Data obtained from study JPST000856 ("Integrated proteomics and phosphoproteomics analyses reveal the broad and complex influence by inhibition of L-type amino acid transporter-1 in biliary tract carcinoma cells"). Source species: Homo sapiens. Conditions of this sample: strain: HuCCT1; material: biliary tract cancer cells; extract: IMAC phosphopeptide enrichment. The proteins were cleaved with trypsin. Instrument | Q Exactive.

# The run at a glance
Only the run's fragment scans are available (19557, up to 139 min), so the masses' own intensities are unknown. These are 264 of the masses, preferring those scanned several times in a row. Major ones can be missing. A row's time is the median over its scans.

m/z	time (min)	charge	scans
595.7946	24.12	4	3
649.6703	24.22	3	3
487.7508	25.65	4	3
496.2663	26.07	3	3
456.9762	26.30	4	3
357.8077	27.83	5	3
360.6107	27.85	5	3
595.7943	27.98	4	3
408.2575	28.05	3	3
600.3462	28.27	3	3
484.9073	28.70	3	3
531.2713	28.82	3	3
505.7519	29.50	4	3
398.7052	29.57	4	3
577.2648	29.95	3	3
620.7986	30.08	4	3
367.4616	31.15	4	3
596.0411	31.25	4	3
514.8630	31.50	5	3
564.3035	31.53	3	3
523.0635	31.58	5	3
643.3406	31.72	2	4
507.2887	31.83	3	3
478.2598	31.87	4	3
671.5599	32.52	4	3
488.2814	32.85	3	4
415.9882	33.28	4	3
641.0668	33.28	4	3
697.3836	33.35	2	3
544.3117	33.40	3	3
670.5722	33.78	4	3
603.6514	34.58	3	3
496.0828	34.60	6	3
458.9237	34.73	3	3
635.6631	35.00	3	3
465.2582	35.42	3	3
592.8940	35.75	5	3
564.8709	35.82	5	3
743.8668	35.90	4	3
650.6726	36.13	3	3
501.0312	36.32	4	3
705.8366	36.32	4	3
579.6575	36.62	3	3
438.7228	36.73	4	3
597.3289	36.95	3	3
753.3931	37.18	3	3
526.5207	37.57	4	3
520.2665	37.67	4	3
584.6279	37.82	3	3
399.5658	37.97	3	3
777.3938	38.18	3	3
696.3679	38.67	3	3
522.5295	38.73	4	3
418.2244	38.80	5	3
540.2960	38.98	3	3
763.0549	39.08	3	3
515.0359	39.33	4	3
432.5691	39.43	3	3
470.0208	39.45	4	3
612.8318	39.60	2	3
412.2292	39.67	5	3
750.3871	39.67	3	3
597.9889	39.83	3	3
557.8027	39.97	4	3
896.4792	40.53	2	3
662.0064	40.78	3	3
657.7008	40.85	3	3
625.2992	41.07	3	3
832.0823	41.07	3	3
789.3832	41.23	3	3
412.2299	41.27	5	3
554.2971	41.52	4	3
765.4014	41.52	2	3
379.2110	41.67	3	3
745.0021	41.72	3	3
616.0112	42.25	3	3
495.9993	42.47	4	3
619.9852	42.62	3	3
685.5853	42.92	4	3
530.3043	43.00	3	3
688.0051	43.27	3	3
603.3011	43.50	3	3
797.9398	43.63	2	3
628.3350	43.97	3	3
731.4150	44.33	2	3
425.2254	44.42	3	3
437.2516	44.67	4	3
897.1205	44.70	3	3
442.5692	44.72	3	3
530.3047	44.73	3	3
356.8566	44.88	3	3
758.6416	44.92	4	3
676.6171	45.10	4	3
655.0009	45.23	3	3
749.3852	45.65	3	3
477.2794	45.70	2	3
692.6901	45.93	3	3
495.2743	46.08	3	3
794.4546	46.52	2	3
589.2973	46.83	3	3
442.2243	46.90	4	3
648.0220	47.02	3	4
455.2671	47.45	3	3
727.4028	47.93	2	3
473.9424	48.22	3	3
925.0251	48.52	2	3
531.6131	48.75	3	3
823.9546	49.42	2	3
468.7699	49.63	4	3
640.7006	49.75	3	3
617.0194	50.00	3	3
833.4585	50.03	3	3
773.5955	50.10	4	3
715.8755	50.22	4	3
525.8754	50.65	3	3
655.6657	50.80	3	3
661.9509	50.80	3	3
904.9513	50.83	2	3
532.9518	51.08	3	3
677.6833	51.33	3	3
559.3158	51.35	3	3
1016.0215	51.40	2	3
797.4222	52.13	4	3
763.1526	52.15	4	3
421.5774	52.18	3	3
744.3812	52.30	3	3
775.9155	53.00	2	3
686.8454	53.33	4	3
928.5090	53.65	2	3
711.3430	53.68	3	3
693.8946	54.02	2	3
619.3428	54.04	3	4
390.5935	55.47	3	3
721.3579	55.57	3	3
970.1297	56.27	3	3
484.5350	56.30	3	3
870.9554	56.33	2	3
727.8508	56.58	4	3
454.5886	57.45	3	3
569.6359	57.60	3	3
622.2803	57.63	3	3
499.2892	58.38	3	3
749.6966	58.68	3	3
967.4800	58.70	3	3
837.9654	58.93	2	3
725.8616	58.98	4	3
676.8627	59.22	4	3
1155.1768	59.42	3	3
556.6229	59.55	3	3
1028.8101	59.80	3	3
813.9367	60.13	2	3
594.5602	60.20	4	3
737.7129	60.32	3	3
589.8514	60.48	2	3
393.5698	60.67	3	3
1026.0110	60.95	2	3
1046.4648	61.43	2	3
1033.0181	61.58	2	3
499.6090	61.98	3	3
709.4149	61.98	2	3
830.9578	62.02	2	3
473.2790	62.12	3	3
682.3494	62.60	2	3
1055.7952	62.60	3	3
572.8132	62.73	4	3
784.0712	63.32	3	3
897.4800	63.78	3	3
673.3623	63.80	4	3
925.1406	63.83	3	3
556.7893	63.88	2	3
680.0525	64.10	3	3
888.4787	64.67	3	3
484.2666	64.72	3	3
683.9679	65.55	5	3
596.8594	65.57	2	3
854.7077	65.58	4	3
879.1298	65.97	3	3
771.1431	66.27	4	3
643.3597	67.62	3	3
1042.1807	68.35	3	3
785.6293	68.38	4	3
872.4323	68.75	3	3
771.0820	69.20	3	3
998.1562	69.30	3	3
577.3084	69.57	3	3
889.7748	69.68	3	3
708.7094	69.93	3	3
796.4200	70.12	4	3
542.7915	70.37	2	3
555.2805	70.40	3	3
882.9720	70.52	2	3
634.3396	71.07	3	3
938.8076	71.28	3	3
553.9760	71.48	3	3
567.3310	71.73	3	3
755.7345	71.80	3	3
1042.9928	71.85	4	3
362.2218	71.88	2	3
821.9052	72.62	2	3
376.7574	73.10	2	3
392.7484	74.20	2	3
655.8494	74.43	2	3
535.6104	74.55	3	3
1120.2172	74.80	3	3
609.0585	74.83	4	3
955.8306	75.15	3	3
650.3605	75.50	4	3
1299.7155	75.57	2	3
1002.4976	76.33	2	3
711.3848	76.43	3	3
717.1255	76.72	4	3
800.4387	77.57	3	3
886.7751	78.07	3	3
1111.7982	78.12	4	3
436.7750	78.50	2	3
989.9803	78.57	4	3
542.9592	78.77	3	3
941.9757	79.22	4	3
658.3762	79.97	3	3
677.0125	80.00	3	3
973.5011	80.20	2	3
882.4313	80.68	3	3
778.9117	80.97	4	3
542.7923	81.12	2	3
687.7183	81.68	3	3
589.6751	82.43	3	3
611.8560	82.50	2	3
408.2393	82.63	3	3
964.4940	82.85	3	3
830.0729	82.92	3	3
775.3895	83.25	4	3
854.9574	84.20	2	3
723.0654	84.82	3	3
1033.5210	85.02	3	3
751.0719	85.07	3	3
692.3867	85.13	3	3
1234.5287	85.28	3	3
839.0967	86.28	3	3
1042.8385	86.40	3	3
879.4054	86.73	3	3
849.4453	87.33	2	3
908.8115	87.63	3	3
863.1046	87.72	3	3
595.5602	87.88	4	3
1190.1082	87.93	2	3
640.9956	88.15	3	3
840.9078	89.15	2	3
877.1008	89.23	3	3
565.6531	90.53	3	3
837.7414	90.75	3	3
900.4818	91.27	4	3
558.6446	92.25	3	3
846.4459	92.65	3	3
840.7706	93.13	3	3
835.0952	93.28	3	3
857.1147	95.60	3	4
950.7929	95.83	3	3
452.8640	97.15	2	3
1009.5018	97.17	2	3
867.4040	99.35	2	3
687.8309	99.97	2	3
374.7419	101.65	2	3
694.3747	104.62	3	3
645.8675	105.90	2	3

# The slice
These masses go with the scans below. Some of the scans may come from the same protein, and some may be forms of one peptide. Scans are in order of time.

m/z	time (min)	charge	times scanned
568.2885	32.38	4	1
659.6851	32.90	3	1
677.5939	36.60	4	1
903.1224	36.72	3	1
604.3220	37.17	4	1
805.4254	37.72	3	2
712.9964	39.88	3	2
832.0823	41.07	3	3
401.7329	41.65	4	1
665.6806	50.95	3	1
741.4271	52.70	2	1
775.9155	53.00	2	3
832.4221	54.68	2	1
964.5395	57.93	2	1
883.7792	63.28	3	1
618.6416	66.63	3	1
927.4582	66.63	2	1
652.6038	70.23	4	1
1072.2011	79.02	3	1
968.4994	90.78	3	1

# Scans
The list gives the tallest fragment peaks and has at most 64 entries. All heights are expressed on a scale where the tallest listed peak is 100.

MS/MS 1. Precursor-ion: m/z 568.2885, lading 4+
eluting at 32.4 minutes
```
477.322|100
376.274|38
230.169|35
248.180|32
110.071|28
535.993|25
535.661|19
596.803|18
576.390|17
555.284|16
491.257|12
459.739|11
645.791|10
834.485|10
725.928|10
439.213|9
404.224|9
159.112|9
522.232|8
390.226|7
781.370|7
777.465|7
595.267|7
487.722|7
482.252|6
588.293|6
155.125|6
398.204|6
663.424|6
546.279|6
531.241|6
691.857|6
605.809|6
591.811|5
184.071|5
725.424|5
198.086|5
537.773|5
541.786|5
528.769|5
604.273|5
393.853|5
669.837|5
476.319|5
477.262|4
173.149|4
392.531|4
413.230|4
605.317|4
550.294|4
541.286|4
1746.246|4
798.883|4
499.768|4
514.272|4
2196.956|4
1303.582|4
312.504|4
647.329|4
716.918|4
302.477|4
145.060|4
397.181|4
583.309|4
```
Suggested sequence: [+229.1629]-GRASS[+79.9663]HSSQTQGGGSVTK[+229.1629] [0.30] / [+229.1629]-GRASSHS[+79.9663]SQTQGGGSVTK[+229.1629] [0.25] / [+229.1629]-GRASSHSS[+79.9663]QTQGGGSVTK[+229.1629] [0.25] / [+229.1629]-GRAS[+79.9663]SHSSQTQGGGSVTK[+229.1629] [0.15]
The fragments leave the site open.
From: Prelamin-A/C (LMNA, P02545)
Fragment annotation under the best match:
  376.274 y1 +K[+229.1629]
  477.322 y2 +T
  576.390 y3 +V
  663.424 y4 +S
  777.465 y6 +GG
  834.485 y7 +G
  302.477 b6+++
  604.273 b9++ +SSQ
  404.224 b6-H3PO4++
  487.722 b7-H2O++
  491.257 b8-H3PO4++
  531.241 b8-H2O++
  555.284 b9-H3PO4++
  595.267 b9-H2O++
  605.809 b10-H3PO4++
  645.791 b10-H2O++
  669.837 b11-H3PO4++
  798.883 b15-H3PO4++
  145.060 GS internal
  110.071 imm(H)
  230.169 intact tag

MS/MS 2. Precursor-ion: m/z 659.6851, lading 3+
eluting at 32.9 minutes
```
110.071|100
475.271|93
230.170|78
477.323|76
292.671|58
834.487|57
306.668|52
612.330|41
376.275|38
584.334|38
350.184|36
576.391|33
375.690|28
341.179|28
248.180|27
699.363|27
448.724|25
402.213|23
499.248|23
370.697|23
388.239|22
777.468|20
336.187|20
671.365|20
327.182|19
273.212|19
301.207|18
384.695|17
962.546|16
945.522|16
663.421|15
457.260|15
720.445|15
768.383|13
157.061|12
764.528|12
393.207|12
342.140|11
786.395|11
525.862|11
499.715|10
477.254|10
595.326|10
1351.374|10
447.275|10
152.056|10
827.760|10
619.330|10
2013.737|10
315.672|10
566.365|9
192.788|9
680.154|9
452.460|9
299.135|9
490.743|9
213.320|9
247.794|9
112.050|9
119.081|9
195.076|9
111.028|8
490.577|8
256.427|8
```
Suggested sequence: [+229.1629]-ASSHSSQTQGGGSVTK[+229.1629] [0.99]
From: Prelamin-A/C (LMNA, P02545)
Fragment annotation:
  376.275 y1 +K[+229.1629]
  477.323 y2 +T
  576.391 y3 +V
  663.421 y4 +S
  720.445 y5 +G
  777.468 y6 +G
  834.487 y7 +G
  962.546 y8 +Q
  301.207 b1 +[+229.1629]-A
  388.239 b2 +S
  475.271 b3 +S
  612.330 b4 +H
  306.668 b4++
  699.363 b5 +S
  350.184 b5++
  786.395 b6 +S
  945.522 y8-NH3
  457.260 b3-H2O
  341.179 b5-H2O++
  768.383 b6-H2O
  384.695 b6-H2O++
  448.724 b7-H2O++
  499.248 b8-H2O++
  273.212 a1
  447.275 a3
  584.334 a4
  671.365 a5
  110.071 imm(H)
  230.170 intact tag

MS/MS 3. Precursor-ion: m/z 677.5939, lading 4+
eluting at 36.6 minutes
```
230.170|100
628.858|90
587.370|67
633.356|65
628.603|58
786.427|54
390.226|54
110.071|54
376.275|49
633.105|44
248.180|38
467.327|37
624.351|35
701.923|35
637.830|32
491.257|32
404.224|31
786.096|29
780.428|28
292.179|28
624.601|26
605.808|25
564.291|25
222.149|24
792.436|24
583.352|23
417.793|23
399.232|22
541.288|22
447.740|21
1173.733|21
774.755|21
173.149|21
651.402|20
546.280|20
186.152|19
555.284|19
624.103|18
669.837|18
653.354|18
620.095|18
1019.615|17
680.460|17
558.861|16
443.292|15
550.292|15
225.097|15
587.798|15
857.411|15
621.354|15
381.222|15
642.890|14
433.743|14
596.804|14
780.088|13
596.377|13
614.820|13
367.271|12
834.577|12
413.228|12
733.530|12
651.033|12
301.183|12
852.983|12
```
Suggested sequence: [+229.1629]-GRAS[+79.9663]SHSSQTQGGGS[+79.9663]VTK[+229.1629]K[+229.1629] [0.50] / [+229.1629]-GRASS[+79.9663]HSSQTQGGGS[+79.9663]VTK[+229.1629]K[+229.1629] [0.45] / [+229.1629]-GRASSHS[+79.9663]SQTQGGGS[+79.9663]VTK[+229.1629]K[+229.1629] [0.05]
The fragments leave the site open.
From: Prelamin-A/C (LMNA, P02545)
Fragment annotation under the best match:
  376.275 y1 +K[+229.1629]
  733.530 y2 +K[+229.1629]
  367.271 y2++
  834.577 y3 +T
  417.793 y3++
  467.327 y4++ +V
  443.292 b2 +[+229.1629]-GR
  222.149 b2++
  558.861 y7-H3PO4++
  1173.733 y8-H3PO4
  587.370 y8-H3PO4++
  651.402 y9-H3PO4++
  701.923 y10-H3PO4++
  852.983 y13-H3PO4++
  583.352 b4-H3PO4
  292.179 b4-H3PO4++
  404.224 b6-H3PO4++
  447.740 b7-H3PO4++
  491.257 b8-H3PO4++
  555.284 b9-H3PO4++
  605.808 b10-H3PO4++
  669.837 b11-H3PO4++
  110.071 imm(H)
  230.170 intact tag

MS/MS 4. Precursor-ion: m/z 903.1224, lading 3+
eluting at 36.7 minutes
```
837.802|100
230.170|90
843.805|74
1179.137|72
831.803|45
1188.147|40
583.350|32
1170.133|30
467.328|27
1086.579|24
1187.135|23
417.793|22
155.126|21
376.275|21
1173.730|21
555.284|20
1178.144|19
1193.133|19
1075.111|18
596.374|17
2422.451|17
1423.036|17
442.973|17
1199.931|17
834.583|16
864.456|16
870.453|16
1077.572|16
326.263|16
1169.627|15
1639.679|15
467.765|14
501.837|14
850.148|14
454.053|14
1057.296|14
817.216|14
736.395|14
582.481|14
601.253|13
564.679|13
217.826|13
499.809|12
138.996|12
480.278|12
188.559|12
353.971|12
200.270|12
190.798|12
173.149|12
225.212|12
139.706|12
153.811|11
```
Suggested sequence: [+229.1629]-GRAS[+79.9663]SHSSQTQGGGS[+79.9663]VTK[+229.1629]K[+229.1629] [0.35] / [+229.1629]-GRASSHS[+79.9663]SQTQGGGS[+79.9663]VTK[+229.1629]K[+229.1629] [0.15] / [+229.1629]-GRASS[+79.9663]HSSQTQGGGS[+79.9663]VTK[+229.1629]K[+229.1629] [0.15] / [+229.1629]-GRASSHSS[+79.9663]QTQGGGS[+79.9663]VTK[+229.1629]K[+229.1629] [0.10]
The fragments leave the site open.
From: Prelamin-A/C (LMNA, P02545), if the peptide is right
Fragment annotation under the best match:
  376.275 y1 +K[+229.1629]
  834.583 y3 +TK[+229.1629]
  417.793 y3++
  467.328 y4++ +V
  501.837 y5-H3PO4++
  1173.730 y8-H3PO4
  583.350 b4-H3PO4
  555.284 b9-H3PO4++
  870.453 prec-H3PO4+++
  230.170 intact tag

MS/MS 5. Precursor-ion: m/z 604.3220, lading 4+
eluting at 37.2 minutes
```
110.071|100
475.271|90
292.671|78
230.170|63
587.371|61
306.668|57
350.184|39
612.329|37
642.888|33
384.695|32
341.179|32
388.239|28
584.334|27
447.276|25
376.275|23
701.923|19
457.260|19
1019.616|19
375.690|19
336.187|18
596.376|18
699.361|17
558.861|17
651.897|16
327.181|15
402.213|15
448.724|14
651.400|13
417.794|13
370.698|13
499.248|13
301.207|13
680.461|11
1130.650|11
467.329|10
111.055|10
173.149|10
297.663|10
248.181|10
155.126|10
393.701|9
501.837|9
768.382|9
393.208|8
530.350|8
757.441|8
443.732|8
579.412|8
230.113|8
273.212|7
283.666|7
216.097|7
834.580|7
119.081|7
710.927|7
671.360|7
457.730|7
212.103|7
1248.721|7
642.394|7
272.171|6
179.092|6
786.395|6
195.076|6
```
Relative to scan 2, this peptide measures about 437.23 Da heavier. Recurring here: that scan's b2, b3, b4, b4++, b5, b5++, b6 and y1.
Suggested sequence: [+229.1629]-ASSHSSQTQGGGS[+79.9663]VTK[+229.1629]K[+229.1629] [0.98]
From: Prelamin-A/C (LMNA, P02545)
Fragment annotation:
  376.275 y1 +K[+229.1629]
  834.580 y3 +TK[+229.1629]
  417.794 y3++
  467.329 y4++ +V
  301.207 b1 +[+229.1629]-A
  388.239 b2 +S
  475.271 b3 +S
  612.329 b4 +H
  306.668 b4++
  699.361 b5 +S
  350.184 b5++
  786.395 b6 +S
  393.701 b6++
  457.730 b7++ +Q
  501.837 y5-H3PO4++
  530.350 y6-H3PO4++
  558.861 y7-H3PO4++
  587.371 y8-H3PO4++
  651.400 y9-H3PO4++
  701.923 y10-H3PO4++
  457.260 b3-H2O
  297.663 b4-H2O++
  341.179 b5-H2O++
  768.382 b6-H2O
  384.695 b6-H2O++
  448.724 b7-H2O++
  499.248 b8-H2O++
  273.212 a1
  447.276 a3
  584.334 a4
  212.103 QT-H2O internal
  216.097 SQ internal
  230.113 QT internal
  110.071 imm(H)
  230.170 intact tag
  651.897 y9-H3PO4++ 13C

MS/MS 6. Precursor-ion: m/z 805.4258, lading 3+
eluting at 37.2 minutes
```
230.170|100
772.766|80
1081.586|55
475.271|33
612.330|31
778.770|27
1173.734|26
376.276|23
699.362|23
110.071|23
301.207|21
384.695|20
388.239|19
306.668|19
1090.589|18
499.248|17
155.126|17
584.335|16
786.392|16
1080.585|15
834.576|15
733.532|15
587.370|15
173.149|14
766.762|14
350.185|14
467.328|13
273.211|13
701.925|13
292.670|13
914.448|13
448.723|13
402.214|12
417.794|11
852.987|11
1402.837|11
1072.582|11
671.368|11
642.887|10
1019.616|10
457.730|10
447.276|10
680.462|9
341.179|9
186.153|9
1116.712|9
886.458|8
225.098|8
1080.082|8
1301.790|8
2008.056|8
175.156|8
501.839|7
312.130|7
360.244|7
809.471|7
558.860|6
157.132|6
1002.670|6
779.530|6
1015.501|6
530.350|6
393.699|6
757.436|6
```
Same neutral mass as scan 5, at another charge and at about the same time. Shared peaks include scan 5's b5++, b6, b6++, b7++, y1, y3, y3++ and y4++.
Suggested sequence: [+229.1629]-ASSHSSQTQGGGS[+79.9663]VTK[+229.1629]K[+229.1629] [0.99]
From: Prelamin-A/C (LMNA, P02545)
Fragment annotation:
  376.276 y1 +K[+229.1629]
  733.532 y2 +K[+229.1629]
  834.576 y3 +T
  417.794 y3++
  467.328 y4++ +V
  301.207 b1 +[+229.1629]-A
  388.239 b2 +S
  475.271 b3 +S
  612.330 b4 +H
  306.668 b4++
  699.362 b5 +S
  350.185 b5++
  786.392 b6 +S
  393.699 b6++
  914.448 b7 +Q
  457.730 b7++
  1015.501 b8 +T
  1002.670 y5-H3PO4
  501.839 y5-H3PO4++
  530.350 y6-H3PO4++
  1116.712 y7-H3PO4
  558.860 y7-H3PO4++
  1173.734 y8-H3PO4
  587.370 y8-H3PO4++
  1301.790 y9-H3PO4
  1402.837 y10-H3PO4
  701.925 y10-H3PO4++
  809.471 y12-H3PO4++
  852.987 y13-H3PO4++
  341.179 b5-H2O++
  384.695 b6-H2O++
  448.723 b7-H2O++
  499.248 b8-H2O++
  273.211 a1
  360.244 a2
  447.276 a3
  584.335 a4
  671.368 a5
  886.458 a7
  772.766 prec-H3PO4+++
  225.098 SH internal
  312.130 SSH internal
  110.071 imm(H)
  230.170 intact tag

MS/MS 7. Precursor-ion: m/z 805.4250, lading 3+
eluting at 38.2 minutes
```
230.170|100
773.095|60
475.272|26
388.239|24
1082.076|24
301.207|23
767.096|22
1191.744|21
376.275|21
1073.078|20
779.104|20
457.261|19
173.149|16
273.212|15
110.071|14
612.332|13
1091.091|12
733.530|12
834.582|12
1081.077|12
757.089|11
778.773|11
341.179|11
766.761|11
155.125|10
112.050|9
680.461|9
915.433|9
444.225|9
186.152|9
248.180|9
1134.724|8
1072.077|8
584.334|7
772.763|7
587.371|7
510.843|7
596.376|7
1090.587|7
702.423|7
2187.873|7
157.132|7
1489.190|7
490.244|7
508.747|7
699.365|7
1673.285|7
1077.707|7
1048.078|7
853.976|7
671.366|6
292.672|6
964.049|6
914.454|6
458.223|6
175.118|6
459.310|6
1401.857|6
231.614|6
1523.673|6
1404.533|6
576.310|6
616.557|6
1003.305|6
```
The same precursor as scan 6. A modification may sit on another residue here, which would move the fragments between the two sites. Shared peaks include scan 6's b2, b3, b4, b5, b7, y1, y2 and y3.
Suggested sequence: [+229.1629]-ASSHSSQT[+79.9663]QGGGSVTK[+229.1629]K[+229.1629] [0.70] / [+229.1629]-ASSHSS[+79.9663]QTQGGGSVTK[+229.1629]K[+229.1629] [0.15] / [+229.1629]-ASSHS[+79.9663]SQTQGGGSVTK[+229.1629]K[+229.1629] [0.10]
The fragments leave the site open.
From: Prelamin-A/C (LMNA, P02545)
Fragment annotation under the best match:
  376.275 y1 +K[+229.1629]
  733.530 y2 +K[+229.1629]
  834.582 y3 +T
  510.843 y5++ +SV
  1077.707 y6 +G
  1134.724 y7 +G
  1191.744 y8 +G
  596.376 y8++
  301.207 b1 +[+229.1629]-A
  388.239 b2 +S
  475.272 b3 +S
  612.332 b4 +H
  699.365 b5 +S
  914.454 b7 +SQ
  587.371 y8-H2O++
  457.261 b3-H2O
  341.179 b5-H2O++
  273.212 a1
  584.334 a4
  671.366 a5
  772.763 prec-H3PO4+++
  110.071 imm(H)
  230.170 intact tag

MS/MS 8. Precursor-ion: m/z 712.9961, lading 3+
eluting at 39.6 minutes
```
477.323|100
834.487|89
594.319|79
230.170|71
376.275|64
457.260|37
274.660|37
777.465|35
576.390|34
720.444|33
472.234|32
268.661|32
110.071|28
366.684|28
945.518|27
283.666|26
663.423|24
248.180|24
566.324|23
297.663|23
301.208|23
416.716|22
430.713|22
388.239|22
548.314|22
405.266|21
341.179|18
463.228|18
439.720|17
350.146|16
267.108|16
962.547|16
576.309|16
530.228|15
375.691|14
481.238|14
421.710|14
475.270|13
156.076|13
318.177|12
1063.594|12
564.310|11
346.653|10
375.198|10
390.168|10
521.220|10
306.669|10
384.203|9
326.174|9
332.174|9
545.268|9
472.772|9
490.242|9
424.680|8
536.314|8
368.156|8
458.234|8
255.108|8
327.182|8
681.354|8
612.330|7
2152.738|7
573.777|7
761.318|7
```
Relative to scan 2, the neutral mass is about 159.93 Da heavier. Shared peaks include scan 2's y1, y2, y3, y4, y5, y6, y7 and y8.
Suggested sequence: [+229.1629]-ASSHS[+79.9663]S[+79.9663]QTQGGGSVTK[+229.1629] [0.90] / [+229.1629]-ASS[+79.9663]HSS[+79.9663]QTQGGGSVTK[+229.1629] [0.05]
The fragments leave the site open.
From: Prelamin-A/C (LMNA, P02545)
Fragment annotation under the best match:
  376.275 y1 +K[+229.1629]
  477.323 y2 +T
  576.390 y3 +V
  663.423 y4 +S
  720.444 y5 +G
  777.465 y6 +G
  834.487 y7 +G
  962.547 y8 +Q
  1063.594 y9 +T
  301.208 b1 +[+229.1629]-A
  388.239 b2 +S
  475.270 b3 +S
  612.330 b4 +H
  306.669 b4++
  390.168 b5++ +S[+79.9663]
  945.518 y8-NH3
  472.772 y8-H2O++
  457.260 b3-H2O
  594.319 b4-H2O
  297.663 b4-H2O++
  681.354 b5-H3PO4
  761.318 b5-H2O
  341.179 b5-H3PO4++
  424.680 b6-H3PO4++
  110.071 imm(H)
  230.170 intact tag

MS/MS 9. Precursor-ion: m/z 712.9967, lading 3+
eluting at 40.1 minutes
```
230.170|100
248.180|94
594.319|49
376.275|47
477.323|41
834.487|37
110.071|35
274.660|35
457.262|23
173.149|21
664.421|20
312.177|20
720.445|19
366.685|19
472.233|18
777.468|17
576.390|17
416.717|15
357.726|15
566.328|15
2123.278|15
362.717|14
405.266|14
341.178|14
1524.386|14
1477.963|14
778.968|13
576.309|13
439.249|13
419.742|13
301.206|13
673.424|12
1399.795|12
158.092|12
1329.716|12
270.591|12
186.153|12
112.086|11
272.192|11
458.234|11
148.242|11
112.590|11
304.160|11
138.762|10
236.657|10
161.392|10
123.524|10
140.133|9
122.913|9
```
Suggested sequence: [+229.1629]-ASS[+79.9663]HSS[+79.9663]QTQGGGSVTK[+229.1629] [0.35] / [+229.1629]-ASS[+79.9663]HSSQT[+79.9663]QGGGSVTK[+229.1629] [0.20] / [+229.1629]-ASSHS[+79.9663]S[+79.9663]QTQGGGSVTK[+229.1629] [0.15] / [+229.1629]-AS[+79.9663]SHSS[+79.9663]QTQGGGSVTK[+229.1629] [0.15]
The fragments leave the site open.
From: Prelamin-A/C (LMNA, P02545), if the peptide is right
Fragment annotation under the best match:
  376.275 y1 +K[+229.1629]
  477.323 y2 +T
  576.390 y3 +V
  720.445 y5 +GS
  777.468 y6 +G
  834.487 y7 +G
  301.206 b1 +[+229.1629]-A
  457.262 b3-H3PO4
  594.319 b4-H3PO4
  341.178 b5-H3PO4++
  110.071 imm(H)
  230.170 intact tag

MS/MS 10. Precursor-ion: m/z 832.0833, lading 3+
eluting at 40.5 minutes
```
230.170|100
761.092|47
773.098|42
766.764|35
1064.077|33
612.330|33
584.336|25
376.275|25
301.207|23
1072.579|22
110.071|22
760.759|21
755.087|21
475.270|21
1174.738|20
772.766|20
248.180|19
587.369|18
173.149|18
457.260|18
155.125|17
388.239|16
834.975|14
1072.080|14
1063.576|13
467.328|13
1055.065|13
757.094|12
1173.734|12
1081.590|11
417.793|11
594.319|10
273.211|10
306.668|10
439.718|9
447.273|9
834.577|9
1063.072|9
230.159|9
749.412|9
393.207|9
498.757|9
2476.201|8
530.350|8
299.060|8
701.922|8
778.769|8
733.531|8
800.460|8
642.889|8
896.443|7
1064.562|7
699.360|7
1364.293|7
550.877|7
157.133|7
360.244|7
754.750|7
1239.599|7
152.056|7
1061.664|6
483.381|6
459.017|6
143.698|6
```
Compared with scan 5, the neutral mass is about 79.97 Da heavier. The peaks in common include scan 5's b3, b4, b4++, b5, y1, y3, y3++ and y4++.
Suggested sequence: [+229.1629]-ASSHSS[+79.9663]QTQGGGS[+79.9663]VTK[+229.1629]K[+229.1629] [0.90]
From: Prelamin-A/C (LMNA, P02545)
Fragment annotation:
  376.275 y1 +K[+229.1629]
  733.531 y2 +K[+229.1629]
  834.577 y3 +T
  417.793 y3++
  467.328 y4++ +V
  301.207 b1 +[+229.1629]-A
  388.239 b2 +S
  475.270 b3 +S
  612.330 b4 +H
  306.668 b4++
  699.360 b5 +S
  530.350 y6-H3PO4++
  1173.734 y8-H3PO4
  587.369 y8-H3PO4++
  701.922 y10-H3PO4++
  457.260 b3-H2O
  594.319 b4-H2O
  896.443 b7-H3PO4
  1239.599 b11-H3PO4
  273.211 a1
  360.244 a2
  447.273 a3
  584.336 a4
  110.071 imm(H)
  230.170 intact tag

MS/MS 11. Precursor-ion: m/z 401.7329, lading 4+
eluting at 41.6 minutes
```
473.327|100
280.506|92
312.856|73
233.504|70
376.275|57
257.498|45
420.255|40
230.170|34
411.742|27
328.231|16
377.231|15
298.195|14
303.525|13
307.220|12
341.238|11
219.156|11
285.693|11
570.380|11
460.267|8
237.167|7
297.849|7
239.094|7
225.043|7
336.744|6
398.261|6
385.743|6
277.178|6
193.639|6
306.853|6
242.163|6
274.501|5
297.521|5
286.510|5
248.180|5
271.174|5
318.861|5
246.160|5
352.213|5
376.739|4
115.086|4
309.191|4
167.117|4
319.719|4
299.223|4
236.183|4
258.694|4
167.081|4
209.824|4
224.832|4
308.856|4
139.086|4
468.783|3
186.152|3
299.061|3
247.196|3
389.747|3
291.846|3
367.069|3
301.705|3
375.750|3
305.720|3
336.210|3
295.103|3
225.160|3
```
Suggested sequence: [+229.1629]-RLRDS[+79.9663]PPPK[+229.1629] [0.99]
From: Serine/threonine-protein kinase PAK 6 (PAK6, Q9NQU5)
Fragment annotation:
  376.275 y1 +K[+229.1629]
  473.327 y2 +P
  237.167 y2++
  570.380 y3 +P
  285.693 y3++
  193.639 b1++ +[+229.1629]-R
  328.231 b3++ +LR
  219.156 b3+++
  385.743 b4++ +D
  257.498 b4+++
  277.178 y3-NH3++
  319.719 b3-NH3++
  376.739 b4-H2O++
  377.231 b4-NH3++
  420.255 b5-H3PO4++
  468.783 b6-H3PO4++
  230.170 intact tag

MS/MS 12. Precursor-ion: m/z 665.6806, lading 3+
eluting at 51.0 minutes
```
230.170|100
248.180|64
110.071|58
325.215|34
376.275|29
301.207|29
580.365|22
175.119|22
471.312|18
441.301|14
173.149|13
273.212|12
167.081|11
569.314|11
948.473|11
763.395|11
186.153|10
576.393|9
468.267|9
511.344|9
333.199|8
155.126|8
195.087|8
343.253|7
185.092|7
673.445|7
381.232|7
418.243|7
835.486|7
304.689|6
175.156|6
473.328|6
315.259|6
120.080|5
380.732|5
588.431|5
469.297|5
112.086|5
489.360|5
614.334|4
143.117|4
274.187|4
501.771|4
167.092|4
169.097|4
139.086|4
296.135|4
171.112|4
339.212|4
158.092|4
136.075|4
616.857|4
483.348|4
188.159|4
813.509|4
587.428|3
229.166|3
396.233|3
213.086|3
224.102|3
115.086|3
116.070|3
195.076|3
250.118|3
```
Suggested sequence: [+229.1629]-APLS[+79.9663]PTGLGQGHTGHVR picked at isotope +1 [0.95]
From: Rho guanine nucleotide exchange factor 17 (ARHGEF17, Q96PE2)
Fragment annotation:
  175.119 y1 +R
  274.187 y2 +V
  468.267 y4 +GH
  569.314 y5 +T
  763.395 y7 +GH
  948.473 y9 +GQ
  301.207 b1 +[+229.1629]-A
  511.344 b3 +PL
  158.092 y1-NH3
  580.365 b4-H3PO4
  835.486 b7-H3PO4
  273.212 a1
  483.348 a3
  296.135 GHT internal
  110.071 imm(H)
  112.086 imm(R-NH3)
  230.170 intact tag

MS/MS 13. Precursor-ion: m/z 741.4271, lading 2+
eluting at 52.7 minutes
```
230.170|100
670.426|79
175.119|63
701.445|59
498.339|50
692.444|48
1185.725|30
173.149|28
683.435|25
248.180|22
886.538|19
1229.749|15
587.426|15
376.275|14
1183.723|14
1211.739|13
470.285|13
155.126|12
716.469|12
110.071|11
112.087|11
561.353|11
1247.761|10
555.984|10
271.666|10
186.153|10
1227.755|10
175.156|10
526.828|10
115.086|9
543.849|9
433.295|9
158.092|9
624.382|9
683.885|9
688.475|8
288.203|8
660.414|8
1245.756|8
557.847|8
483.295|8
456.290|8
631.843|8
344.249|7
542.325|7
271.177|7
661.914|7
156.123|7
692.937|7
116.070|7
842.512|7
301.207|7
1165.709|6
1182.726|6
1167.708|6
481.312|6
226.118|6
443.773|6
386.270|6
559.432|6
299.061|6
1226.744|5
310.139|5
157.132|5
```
Suggested sequence: [+229.1629]-K[+229.1629]ETS[+79.9663]PLLR [0.95]
From: Protein salvador homolog 1 (SAV1, Q9H4B6)
Fragment annotation:
  175.119 y1 +R
  288.203 y2 +L
  498.339 y4 +PL
  587.426 b1 +[+229.1629]-K[+229.1629]
  716.469 b2 +E
  158.092 y1-NH3
  271.177 y2-NH3
  481.312 y4-NH3
  886.538 b4-H3PO4
  443.773 b4-H3PO4++
  559.432 a1
  688.475 a2
  692.444 prec-H3PO4++
  112.087 imm(R-NH3)
  230.170 intact tag

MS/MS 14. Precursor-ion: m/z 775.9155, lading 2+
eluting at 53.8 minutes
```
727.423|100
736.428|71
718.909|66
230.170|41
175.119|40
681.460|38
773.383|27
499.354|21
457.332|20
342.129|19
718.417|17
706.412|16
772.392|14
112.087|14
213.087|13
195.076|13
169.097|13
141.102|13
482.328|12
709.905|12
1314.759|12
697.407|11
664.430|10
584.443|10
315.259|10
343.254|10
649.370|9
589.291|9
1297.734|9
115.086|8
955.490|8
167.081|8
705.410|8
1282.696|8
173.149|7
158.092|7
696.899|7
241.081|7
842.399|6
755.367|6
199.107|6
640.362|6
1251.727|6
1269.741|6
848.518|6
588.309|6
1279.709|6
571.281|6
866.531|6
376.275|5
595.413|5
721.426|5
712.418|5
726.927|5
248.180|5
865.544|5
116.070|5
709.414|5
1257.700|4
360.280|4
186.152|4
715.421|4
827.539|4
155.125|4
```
Suggested sequence: [+229.1629]-LRLS[+79.9663]PSPTSQR [0.99]
From: Prelamin-A/C (LMNA, P02545)
Fragment annotation:
  175.119 y1 +R
  588.309 y5
  772.392 y7 +PS
  343.254 b1 +[+229.1629]-L
  499.354 b2 +R
  158.092 y1-NH3
  571.281 y5-NH3
  755.367 y7-NH3
  482.328 b2-NH3
  595.413 b3-NH3
  681.460 b4-H3PO4
  865.544 b6-H3PO4
  315.259 a1
  584.443 a3
  726.927 prec-H3PO4++
  112.087 imm(R-NH3)
  230.170 intact tag

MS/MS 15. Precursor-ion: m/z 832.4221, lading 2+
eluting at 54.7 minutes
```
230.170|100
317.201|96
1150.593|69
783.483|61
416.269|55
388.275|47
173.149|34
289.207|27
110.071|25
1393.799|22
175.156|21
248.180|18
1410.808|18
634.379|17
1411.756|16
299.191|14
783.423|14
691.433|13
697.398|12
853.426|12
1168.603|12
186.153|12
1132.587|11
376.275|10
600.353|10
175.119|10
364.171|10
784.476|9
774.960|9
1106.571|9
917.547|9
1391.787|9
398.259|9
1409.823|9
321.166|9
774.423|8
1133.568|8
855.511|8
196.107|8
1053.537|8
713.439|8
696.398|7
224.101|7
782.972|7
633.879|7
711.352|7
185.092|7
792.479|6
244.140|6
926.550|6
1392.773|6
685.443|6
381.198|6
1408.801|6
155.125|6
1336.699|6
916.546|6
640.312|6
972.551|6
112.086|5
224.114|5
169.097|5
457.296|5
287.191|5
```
Suggested sequence: [+229.1629]-SVPSIAAATGTHS[+79.9663]R [0.90]
From: Angiomotin-like protein 1 (AMOTL1, Q8IY63)
Fragment annotation:
  175.119 y1 +R
  317.201 b1 +[+229.1629]-S
  416.269 b2 +V
  600.353 b4 +PS
  713.439 b5 +I
  784.476 b6 +A
  855.511 b7 +A
  926.550 b8 +A
  244.140 y2-H3PO4
  381.198 y3-H3PO4
  640.312 y6-H3PO4
  711.352 y7-H3PO4
  853.426 y9-H3PO4
  1053.537 y11-H3PO4
  1150.593 y12-H3PO4
  398.259 b2-H2O
  289.207 a1
  388.275 a2
  685.443 a5
  185.092 PS internal
  110.071 imm(H)
  112.086 imm(R-NH3)
  230.170 intact tag

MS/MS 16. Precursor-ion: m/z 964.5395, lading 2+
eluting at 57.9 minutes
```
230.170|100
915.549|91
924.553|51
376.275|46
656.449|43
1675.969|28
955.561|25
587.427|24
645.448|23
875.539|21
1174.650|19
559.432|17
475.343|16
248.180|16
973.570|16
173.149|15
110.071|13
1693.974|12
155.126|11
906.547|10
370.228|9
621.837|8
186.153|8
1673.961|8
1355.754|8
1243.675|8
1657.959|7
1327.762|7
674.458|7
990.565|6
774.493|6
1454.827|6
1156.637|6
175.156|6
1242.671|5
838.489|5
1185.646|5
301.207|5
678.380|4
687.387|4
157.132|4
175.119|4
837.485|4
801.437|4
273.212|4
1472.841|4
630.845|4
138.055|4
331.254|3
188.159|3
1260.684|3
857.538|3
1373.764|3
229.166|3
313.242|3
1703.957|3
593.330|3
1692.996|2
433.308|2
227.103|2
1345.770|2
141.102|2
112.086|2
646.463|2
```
Suggested sequence: [+229.1629]-K[+229.1629]S[+79.9663]PSDTEGLVK[+229.1629] [0.80] / [+229.1629]-K[+229.1629]SPS[+79.9663]DTEGLVK[+229.1629] [0.20]
The fragments leave the site open.
From: Myelin protein zero-like protein 1 (MPZL1, O95297)
Fragment annotation under the best match:
  376.275 y1 +K[+229.1629]
  475.343 y2 +V
  645.448 y4 +GL
  774.493 y5 +E
  875.539 y6 +T
  990.565 y7 +D
  1174.650 y9 +PS
  587.427 b1 +[+229.1629]-K[+229.1629]
  1156.637 y9-H2O
  1243.675 y10-H3PO4
  656.449 b2-H3PO4
  955.561 b5-H3PO4
  1185.646 b7-H3PO4
  593.330 b7-H3PO4++
  1242.671 b8-H3PO4
  621.837 b8-H3PO4++
  1355.754 b9-H3PO4
  678.380 b9-H3PO4++
  1454.827 b10-H3PO4
  559.432 a1
  915.549 prec-H3PO4++
  230.170 intact tag

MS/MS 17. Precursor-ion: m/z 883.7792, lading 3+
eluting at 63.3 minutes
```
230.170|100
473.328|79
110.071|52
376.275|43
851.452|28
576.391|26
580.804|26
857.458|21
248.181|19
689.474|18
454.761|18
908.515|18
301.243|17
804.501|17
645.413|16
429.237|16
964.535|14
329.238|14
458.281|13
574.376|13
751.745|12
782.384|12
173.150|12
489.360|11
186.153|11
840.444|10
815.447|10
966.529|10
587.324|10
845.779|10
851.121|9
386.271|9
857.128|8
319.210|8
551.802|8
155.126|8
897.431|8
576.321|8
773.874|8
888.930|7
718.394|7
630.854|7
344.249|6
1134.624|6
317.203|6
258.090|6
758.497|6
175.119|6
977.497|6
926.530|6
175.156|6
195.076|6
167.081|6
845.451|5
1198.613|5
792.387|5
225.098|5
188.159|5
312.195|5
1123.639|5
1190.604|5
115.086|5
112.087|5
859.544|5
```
Suggested sequence: [+229.1629]-VEEGGRHPS[+79.9663]PC[+57.0215]QFTIATPK[+229.1629] [0.99]
From: Histone-lysine N-methyltransferase 2D (KMT2D, O14686)
Fragment annotation:
  376.275 y1 +K[+229.1629]
  473.328 y2 +P
  574.376 y3 +T
  645.413 y4 +A
  758.497 y5 +I
  859.544 y6 +T
  329.238 b1 +[+229.1629]-V
  458.281 b2 +E
  587.324 b3 +E
  429.237 b6++ +GGR
  840.444 b6-NH3
  977.497 b7-NH3
  580.804 b9-H3PO4++
  897.431 b14-H3PO4++
  301.243 a1
  851.121 prec-H3PO4+++
  258.090 PC[+57.0215] internal
  110.071 imm(H)
  112.087 imm(R-NH3)
  230.170 intact tag

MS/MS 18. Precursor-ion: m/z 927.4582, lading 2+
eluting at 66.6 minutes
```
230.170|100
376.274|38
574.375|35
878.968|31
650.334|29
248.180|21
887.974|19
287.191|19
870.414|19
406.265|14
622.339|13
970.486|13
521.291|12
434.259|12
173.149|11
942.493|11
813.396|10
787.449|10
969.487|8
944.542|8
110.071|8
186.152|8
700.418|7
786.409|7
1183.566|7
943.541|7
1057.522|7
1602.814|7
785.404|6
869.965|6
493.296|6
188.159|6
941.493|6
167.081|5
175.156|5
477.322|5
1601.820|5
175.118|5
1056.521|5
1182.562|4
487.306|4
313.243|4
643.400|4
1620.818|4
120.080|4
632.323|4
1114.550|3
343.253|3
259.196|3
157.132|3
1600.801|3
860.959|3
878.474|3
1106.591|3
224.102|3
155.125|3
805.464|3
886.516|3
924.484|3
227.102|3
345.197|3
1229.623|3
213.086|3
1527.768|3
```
Suggested sequence: [+229.1629]-GFSQYGVSGS[+79.9663]PTK[+229.1629] picked at isotope +1 [0.80]
From: GATOR2 complex protein MIOS (MIOS, Q9NXC5), if the peptide is right
Fragment annotation:
  376.274 y1 +K[+229.1629]
  477.322 y2 +T
  574.375 y3 +P
  287.191 b1 +[+229.1629]-G
  434.259 b2 +F
  521.291 b3 +S
  643.400 y4-H3PO4
  700.418 y5-H3PO4
  787.449 y6-H3PO4
  886.516 y7-H3PO4
  943.541 y8-H3PO4
  632.323 b4-NH3
  259.196 a1
  406.265 a2
  493.296 a3
  120.080 imm(F)
  230.170 intact tag
  944.542 y8-H3PO4 13C

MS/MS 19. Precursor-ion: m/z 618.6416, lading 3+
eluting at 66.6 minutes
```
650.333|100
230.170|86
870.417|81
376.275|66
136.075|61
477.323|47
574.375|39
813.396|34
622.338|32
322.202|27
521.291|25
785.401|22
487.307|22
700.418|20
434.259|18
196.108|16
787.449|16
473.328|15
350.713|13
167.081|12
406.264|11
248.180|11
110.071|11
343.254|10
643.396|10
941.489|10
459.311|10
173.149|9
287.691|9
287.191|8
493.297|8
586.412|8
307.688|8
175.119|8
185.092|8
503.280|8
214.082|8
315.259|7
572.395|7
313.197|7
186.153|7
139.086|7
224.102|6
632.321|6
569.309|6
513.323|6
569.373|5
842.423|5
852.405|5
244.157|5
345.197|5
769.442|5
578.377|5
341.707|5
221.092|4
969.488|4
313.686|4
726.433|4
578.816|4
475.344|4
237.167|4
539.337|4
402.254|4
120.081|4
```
Suggested sequence: [+229.1629]-GFSQYGVSGS[+79.9663]PTK[+229.1629] picked at isotope +1 [0.55]
From: GATOR2 complex protein MIOS (MIOS, Q9NXC5), if the peptide is right
Fragment annotation:
  376.275 y1 +K[+229.1629]
  477.323 y2 +T
  574.375 y3 +P
  287.691 y3++
  287.191 b1 +[+229.1629]-G
  434.259 b2 +F
  521.291 b3 +S
  459.311 y2-H2O
  643.396 y4-H3PO4
  322.202 y4-H3PO4++
  700.418 y5-H3PO4
  350.713 y5-H3PO4++
  787.449 y6-H3PO4
  503.280 b3-H2O
  632.321 b4-NH3
  852.405 b6-NH3
  406.264 a2
  493.297 a3
  120.081 imm(F)
  136.075 imm(Y)
  230.170 intact tag

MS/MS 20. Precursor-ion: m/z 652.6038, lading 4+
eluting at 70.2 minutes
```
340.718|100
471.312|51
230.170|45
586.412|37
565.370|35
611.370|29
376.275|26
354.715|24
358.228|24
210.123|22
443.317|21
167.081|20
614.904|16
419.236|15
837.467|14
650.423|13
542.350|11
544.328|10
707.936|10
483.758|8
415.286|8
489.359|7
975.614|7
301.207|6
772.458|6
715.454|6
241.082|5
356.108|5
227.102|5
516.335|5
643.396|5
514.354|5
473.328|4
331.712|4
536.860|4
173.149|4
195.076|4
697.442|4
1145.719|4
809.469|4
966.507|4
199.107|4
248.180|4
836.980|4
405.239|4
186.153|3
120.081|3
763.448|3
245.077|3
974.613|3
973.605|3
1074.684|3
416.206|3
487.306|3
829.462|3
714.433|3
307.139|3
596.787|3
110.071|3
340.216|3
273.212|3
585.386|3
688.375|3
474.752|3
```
Suggested sequence: [+229.1629]-AGLAS[+79.9663]PEEEDAVGK[+229.1629]EPLK[+229.1629] [0.99]
From: Protein timeless homolog (TIMELESS, Q9UNS1)
Fragment annotation:
  376.275 y1 +K[+229.1629]
  489.359 y2 +L
  586.412 y3 +P
  715.454 y4 +E
  536.860 y5++ +K[+229.1629]
  565.370 y6++ +G
  614.904 y7++ +V
  650.423 y8++ +A
  707.936 y9++ +D
  772.458 y10++ +E
  836.980 y11++ +E
  301.207 b1 +[+229.1629]-A
  358.228 b2 +G
  471.312 b3 +L
  542.350 b4 +A
  697.442 y4-H2O
  763.448 y10-H2O++
  340.216 b2-H2O
  611.370 b5-H3PO4
  837.467 b7-H3PO4
  966.507 b8-H3PO4
  273.212 a1
  443.317 a3
  514.354 a4
  199.107 PE-CO internal
  227.102 PE internal
  245.077 ED internal
  415.286 GK[+229.1629] internal
  487.306 K[+229.1629]E internal
  544.328 GK[+229.1629]E internal
  643.396 VGK[+229.1629]E internal
  230.170 intact tag

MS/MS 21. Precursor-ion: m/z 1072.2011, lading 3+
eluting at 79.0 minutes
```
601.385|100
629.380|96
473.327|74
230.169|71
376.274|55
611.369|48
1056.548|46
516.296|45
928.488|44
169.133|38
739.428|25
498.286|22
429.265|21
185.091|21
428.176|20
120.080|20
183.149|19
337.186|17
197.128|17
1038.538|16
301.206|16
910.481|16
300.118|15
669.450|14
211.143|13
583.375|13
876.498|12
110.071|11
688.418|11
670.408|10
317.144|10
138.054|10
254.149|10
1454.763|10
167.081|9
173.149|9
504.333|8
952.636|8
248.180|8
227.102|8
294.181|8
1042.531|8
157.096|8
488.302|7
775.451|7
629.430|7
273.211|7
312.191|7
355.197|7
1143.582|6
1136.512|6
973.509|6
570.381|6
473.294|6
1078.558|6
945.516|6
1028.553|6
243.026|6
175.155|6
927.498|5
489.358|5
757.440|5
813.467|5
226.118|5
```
Suggested sequence: [+229.1629]-AQSLPSDQPVGTFS[+79.9663]PLTTSDTSSPQK[+229.1629] [0.55] / [+229.1629]-AQSLPSDQPVGTFSPLT[+79.9663]TSDTSSPQK[+229.1629] [0.15] / [+229.1629]-AQSLPSDQPVGT[+79.9663]FSPLTTSDTSSPQK[+229.1629] [0.15] / [+229.1629]-AQSLPSDQPVGTFSPLTT[+79.9663]SDTSSPQK[+229.1629] [0.15]
The fragments leave the site open.
From: Serine/threonine-protein kinase PAK 6 (PAK6, Q9NQU5)
Fragment annotation under the best match:
  376.274 y1 +K[+229.1629]
  504.333 y2 +Q
  601.385 y3 +P
  688.418 y4 +S
  775.451 y5 +S
  876.498 y6 +T
  1078.558 y8 +SD
  301.206 b1 +[+229.1629]-A
  429.265 b2 +Q
  516.296 b3 +S
  629.380 b4 +L
  813.467 b6 +PS
  928.488 b7 +D
  1056.548 b8 +Q
  583.375 y3-H2O
  670.408 y4-H2O
  757.440 y5-H2O
  973.509 y7-H2O
  498.286 b3-H2O
  611.369 b4-H2O
  910.481 b7-H2O
  1038.538 b8-H2O
  273.211 a1
  488.302 a3
  1028.553 a8
  157.096 VG internal
  167.081 PS-H2O internal
  169.133 PV-CO internal
  183.149 LP-CO internal
  185.091 PS internal
  197.128 PV internal
  211.143 LP internal
  226.118 QP internal
  254.149 PVG internal
  294.181 PLT-H2O internal
  300.118 PSD internal
  312.191 PLT internal
  355.197 PVGT internal
  428.176 PSDQ internal
  120.080 imm(F)
  230.169 intact tag

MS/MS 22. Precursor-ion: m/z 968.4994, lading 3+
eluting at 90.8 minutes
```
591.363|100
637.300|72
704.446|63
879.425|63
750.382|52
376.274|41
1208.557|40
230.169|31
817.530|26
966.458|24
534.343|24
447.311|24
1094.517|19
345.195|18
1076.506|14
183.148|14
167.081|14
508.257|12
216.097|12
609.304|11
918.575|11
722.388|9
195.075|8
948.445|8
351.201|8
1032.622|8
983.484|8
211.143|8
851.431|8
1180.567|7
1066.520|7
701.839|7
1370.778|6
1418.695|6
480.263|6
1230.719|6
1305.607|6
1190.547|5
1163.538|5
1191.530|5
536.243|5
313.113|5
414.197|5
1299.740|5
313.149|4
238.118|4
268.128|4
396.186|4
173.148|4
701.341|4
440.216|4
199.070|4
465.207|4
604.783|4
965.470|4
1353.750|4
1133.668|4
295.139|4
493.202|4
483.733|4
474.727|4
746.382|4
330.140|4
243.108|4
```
Suggested sequence: none found

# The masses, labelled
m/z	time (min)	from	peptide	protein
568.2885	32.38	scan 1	[+229.1629]-GRASS[+79.9663]HSSQTQGGGSVTK[+229.1629] (site uncertain)	LMNA
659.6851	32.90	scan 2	[+229.1629]-ASSHSSQTQGGGSVTK[+229.1629]	LMNA
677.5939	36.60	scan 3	[+229.1629]-GRAS[+79.9663]SHSSQTQGGGS[+79.9663]VTK[+229.1629]K[+229.1629] (site uncertain)	LMNA
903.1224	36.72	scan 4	[+229.1629]-GRAS[+79.9663]SHSSQTQGGGS[+79.9663]VTK[+229.1629]K[+229.1629] (only a guess)	LMNA, if the peptide is right
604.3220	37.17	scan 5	[+229.1629]-ASSHSSQTQGGGS[+79.9663]VTK[+229.1629]K[+229.1629]	LMNA
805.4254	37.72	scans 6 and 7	[+229.1629]-ASSHSSQTQGGGS[+79.9663]VTK[+229.1629]K[+229.1629]	LMNA
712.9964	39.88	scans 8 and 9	[+229.1629]-ASSHS[+79.9663]S[+79.9663]QTQGGGSVTK[+229.1629] (site uncertain)	LMNA
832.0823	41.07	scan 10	[+229.1629]-ASSHSS[+79.9663]QTQGGGS[+79.9663]VTK[+229.1629]K[+229.1629]	LMNA
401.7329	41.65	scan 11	[+229.1629]-RLRDS[+79.9663]PPPK[+229.1629]	PAK6
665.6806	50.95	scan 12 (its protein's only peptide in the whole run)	[+229.1629]-APLS[+79.9663]PTGLGQGHTGHVR picked at isotope +1	ARHGEF17 (rests on one peptide)
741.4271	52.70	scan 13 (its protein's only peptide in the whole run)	[+229.1629]-K[+229.1629]ETS[+79.9663]PLLR	SAV1 (rests on one peptide)
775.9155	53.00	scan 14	[+229.1629]-LRLS[+79.9663]PSPTSQR	LMNA
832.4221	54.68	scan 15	[+229.1629]-SVPSIAAATGTHS[+79.9663]R	AMOTL1
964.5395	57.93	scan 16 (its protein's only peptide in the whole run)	[+229.1629]-K[+229.1629]S[+79.9663]PSDTEGLVK[+229.1629] (site uncertain)	MPZL1 (rests on one peptide)
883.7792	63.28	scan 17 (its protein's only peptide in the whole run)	[+229.1629]-VEEGGRHPS[+79.9663]PC[+57.0215]QFTIATPK[+229.1629]	KMT2D (rests on one peptide)
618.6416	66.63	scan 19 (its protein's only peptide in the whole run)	[+229.1629]-GFSQYGVSGS[+79.9663]PTK[+229.1629] picked at isotope +1 (uncertain)	MIOS, if the peptide is right (rests on one peptide)
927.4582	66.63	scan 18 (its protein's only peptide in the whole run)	[+229.1629]-GFSQYGVSGS[+79.9663]PTK[+229.1629] picked at isotope +1 (uncertain)	MIOS, if the peptide is right (rests on one peptide)
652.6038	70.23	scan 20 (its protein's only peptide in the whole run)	[+229.1629]-AGLAS[+79.9663]PEEEDAVGK[+229.1629]EPLK[+229.1629]	TIMELESS (rests on one peptide)
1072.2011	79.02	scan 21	[+229.1629]-AQSLPSDQPVGTFS[+79.9663]PLTTSDTSSPQK[+229.1629] (site uncertain)	PAK6
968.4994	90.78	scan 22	no label	-

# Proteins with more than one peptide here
- Scans 1, 2, 3, 5, 6, 7, 8, 10 and 14: 5 peptides of Prelamin-A/C (LMNA, P02545). These scans cover residues 387-397 and 400-418 of its 664 residues. Scans 4 and 9 may belong here too.
- Scans 11 and 21: 2 peptides of Serine/threonine-protein kinase PAK 6 (PAK6, Q9NQU5). These scans cover residues 306-331 and 612-620 of its 681 residues.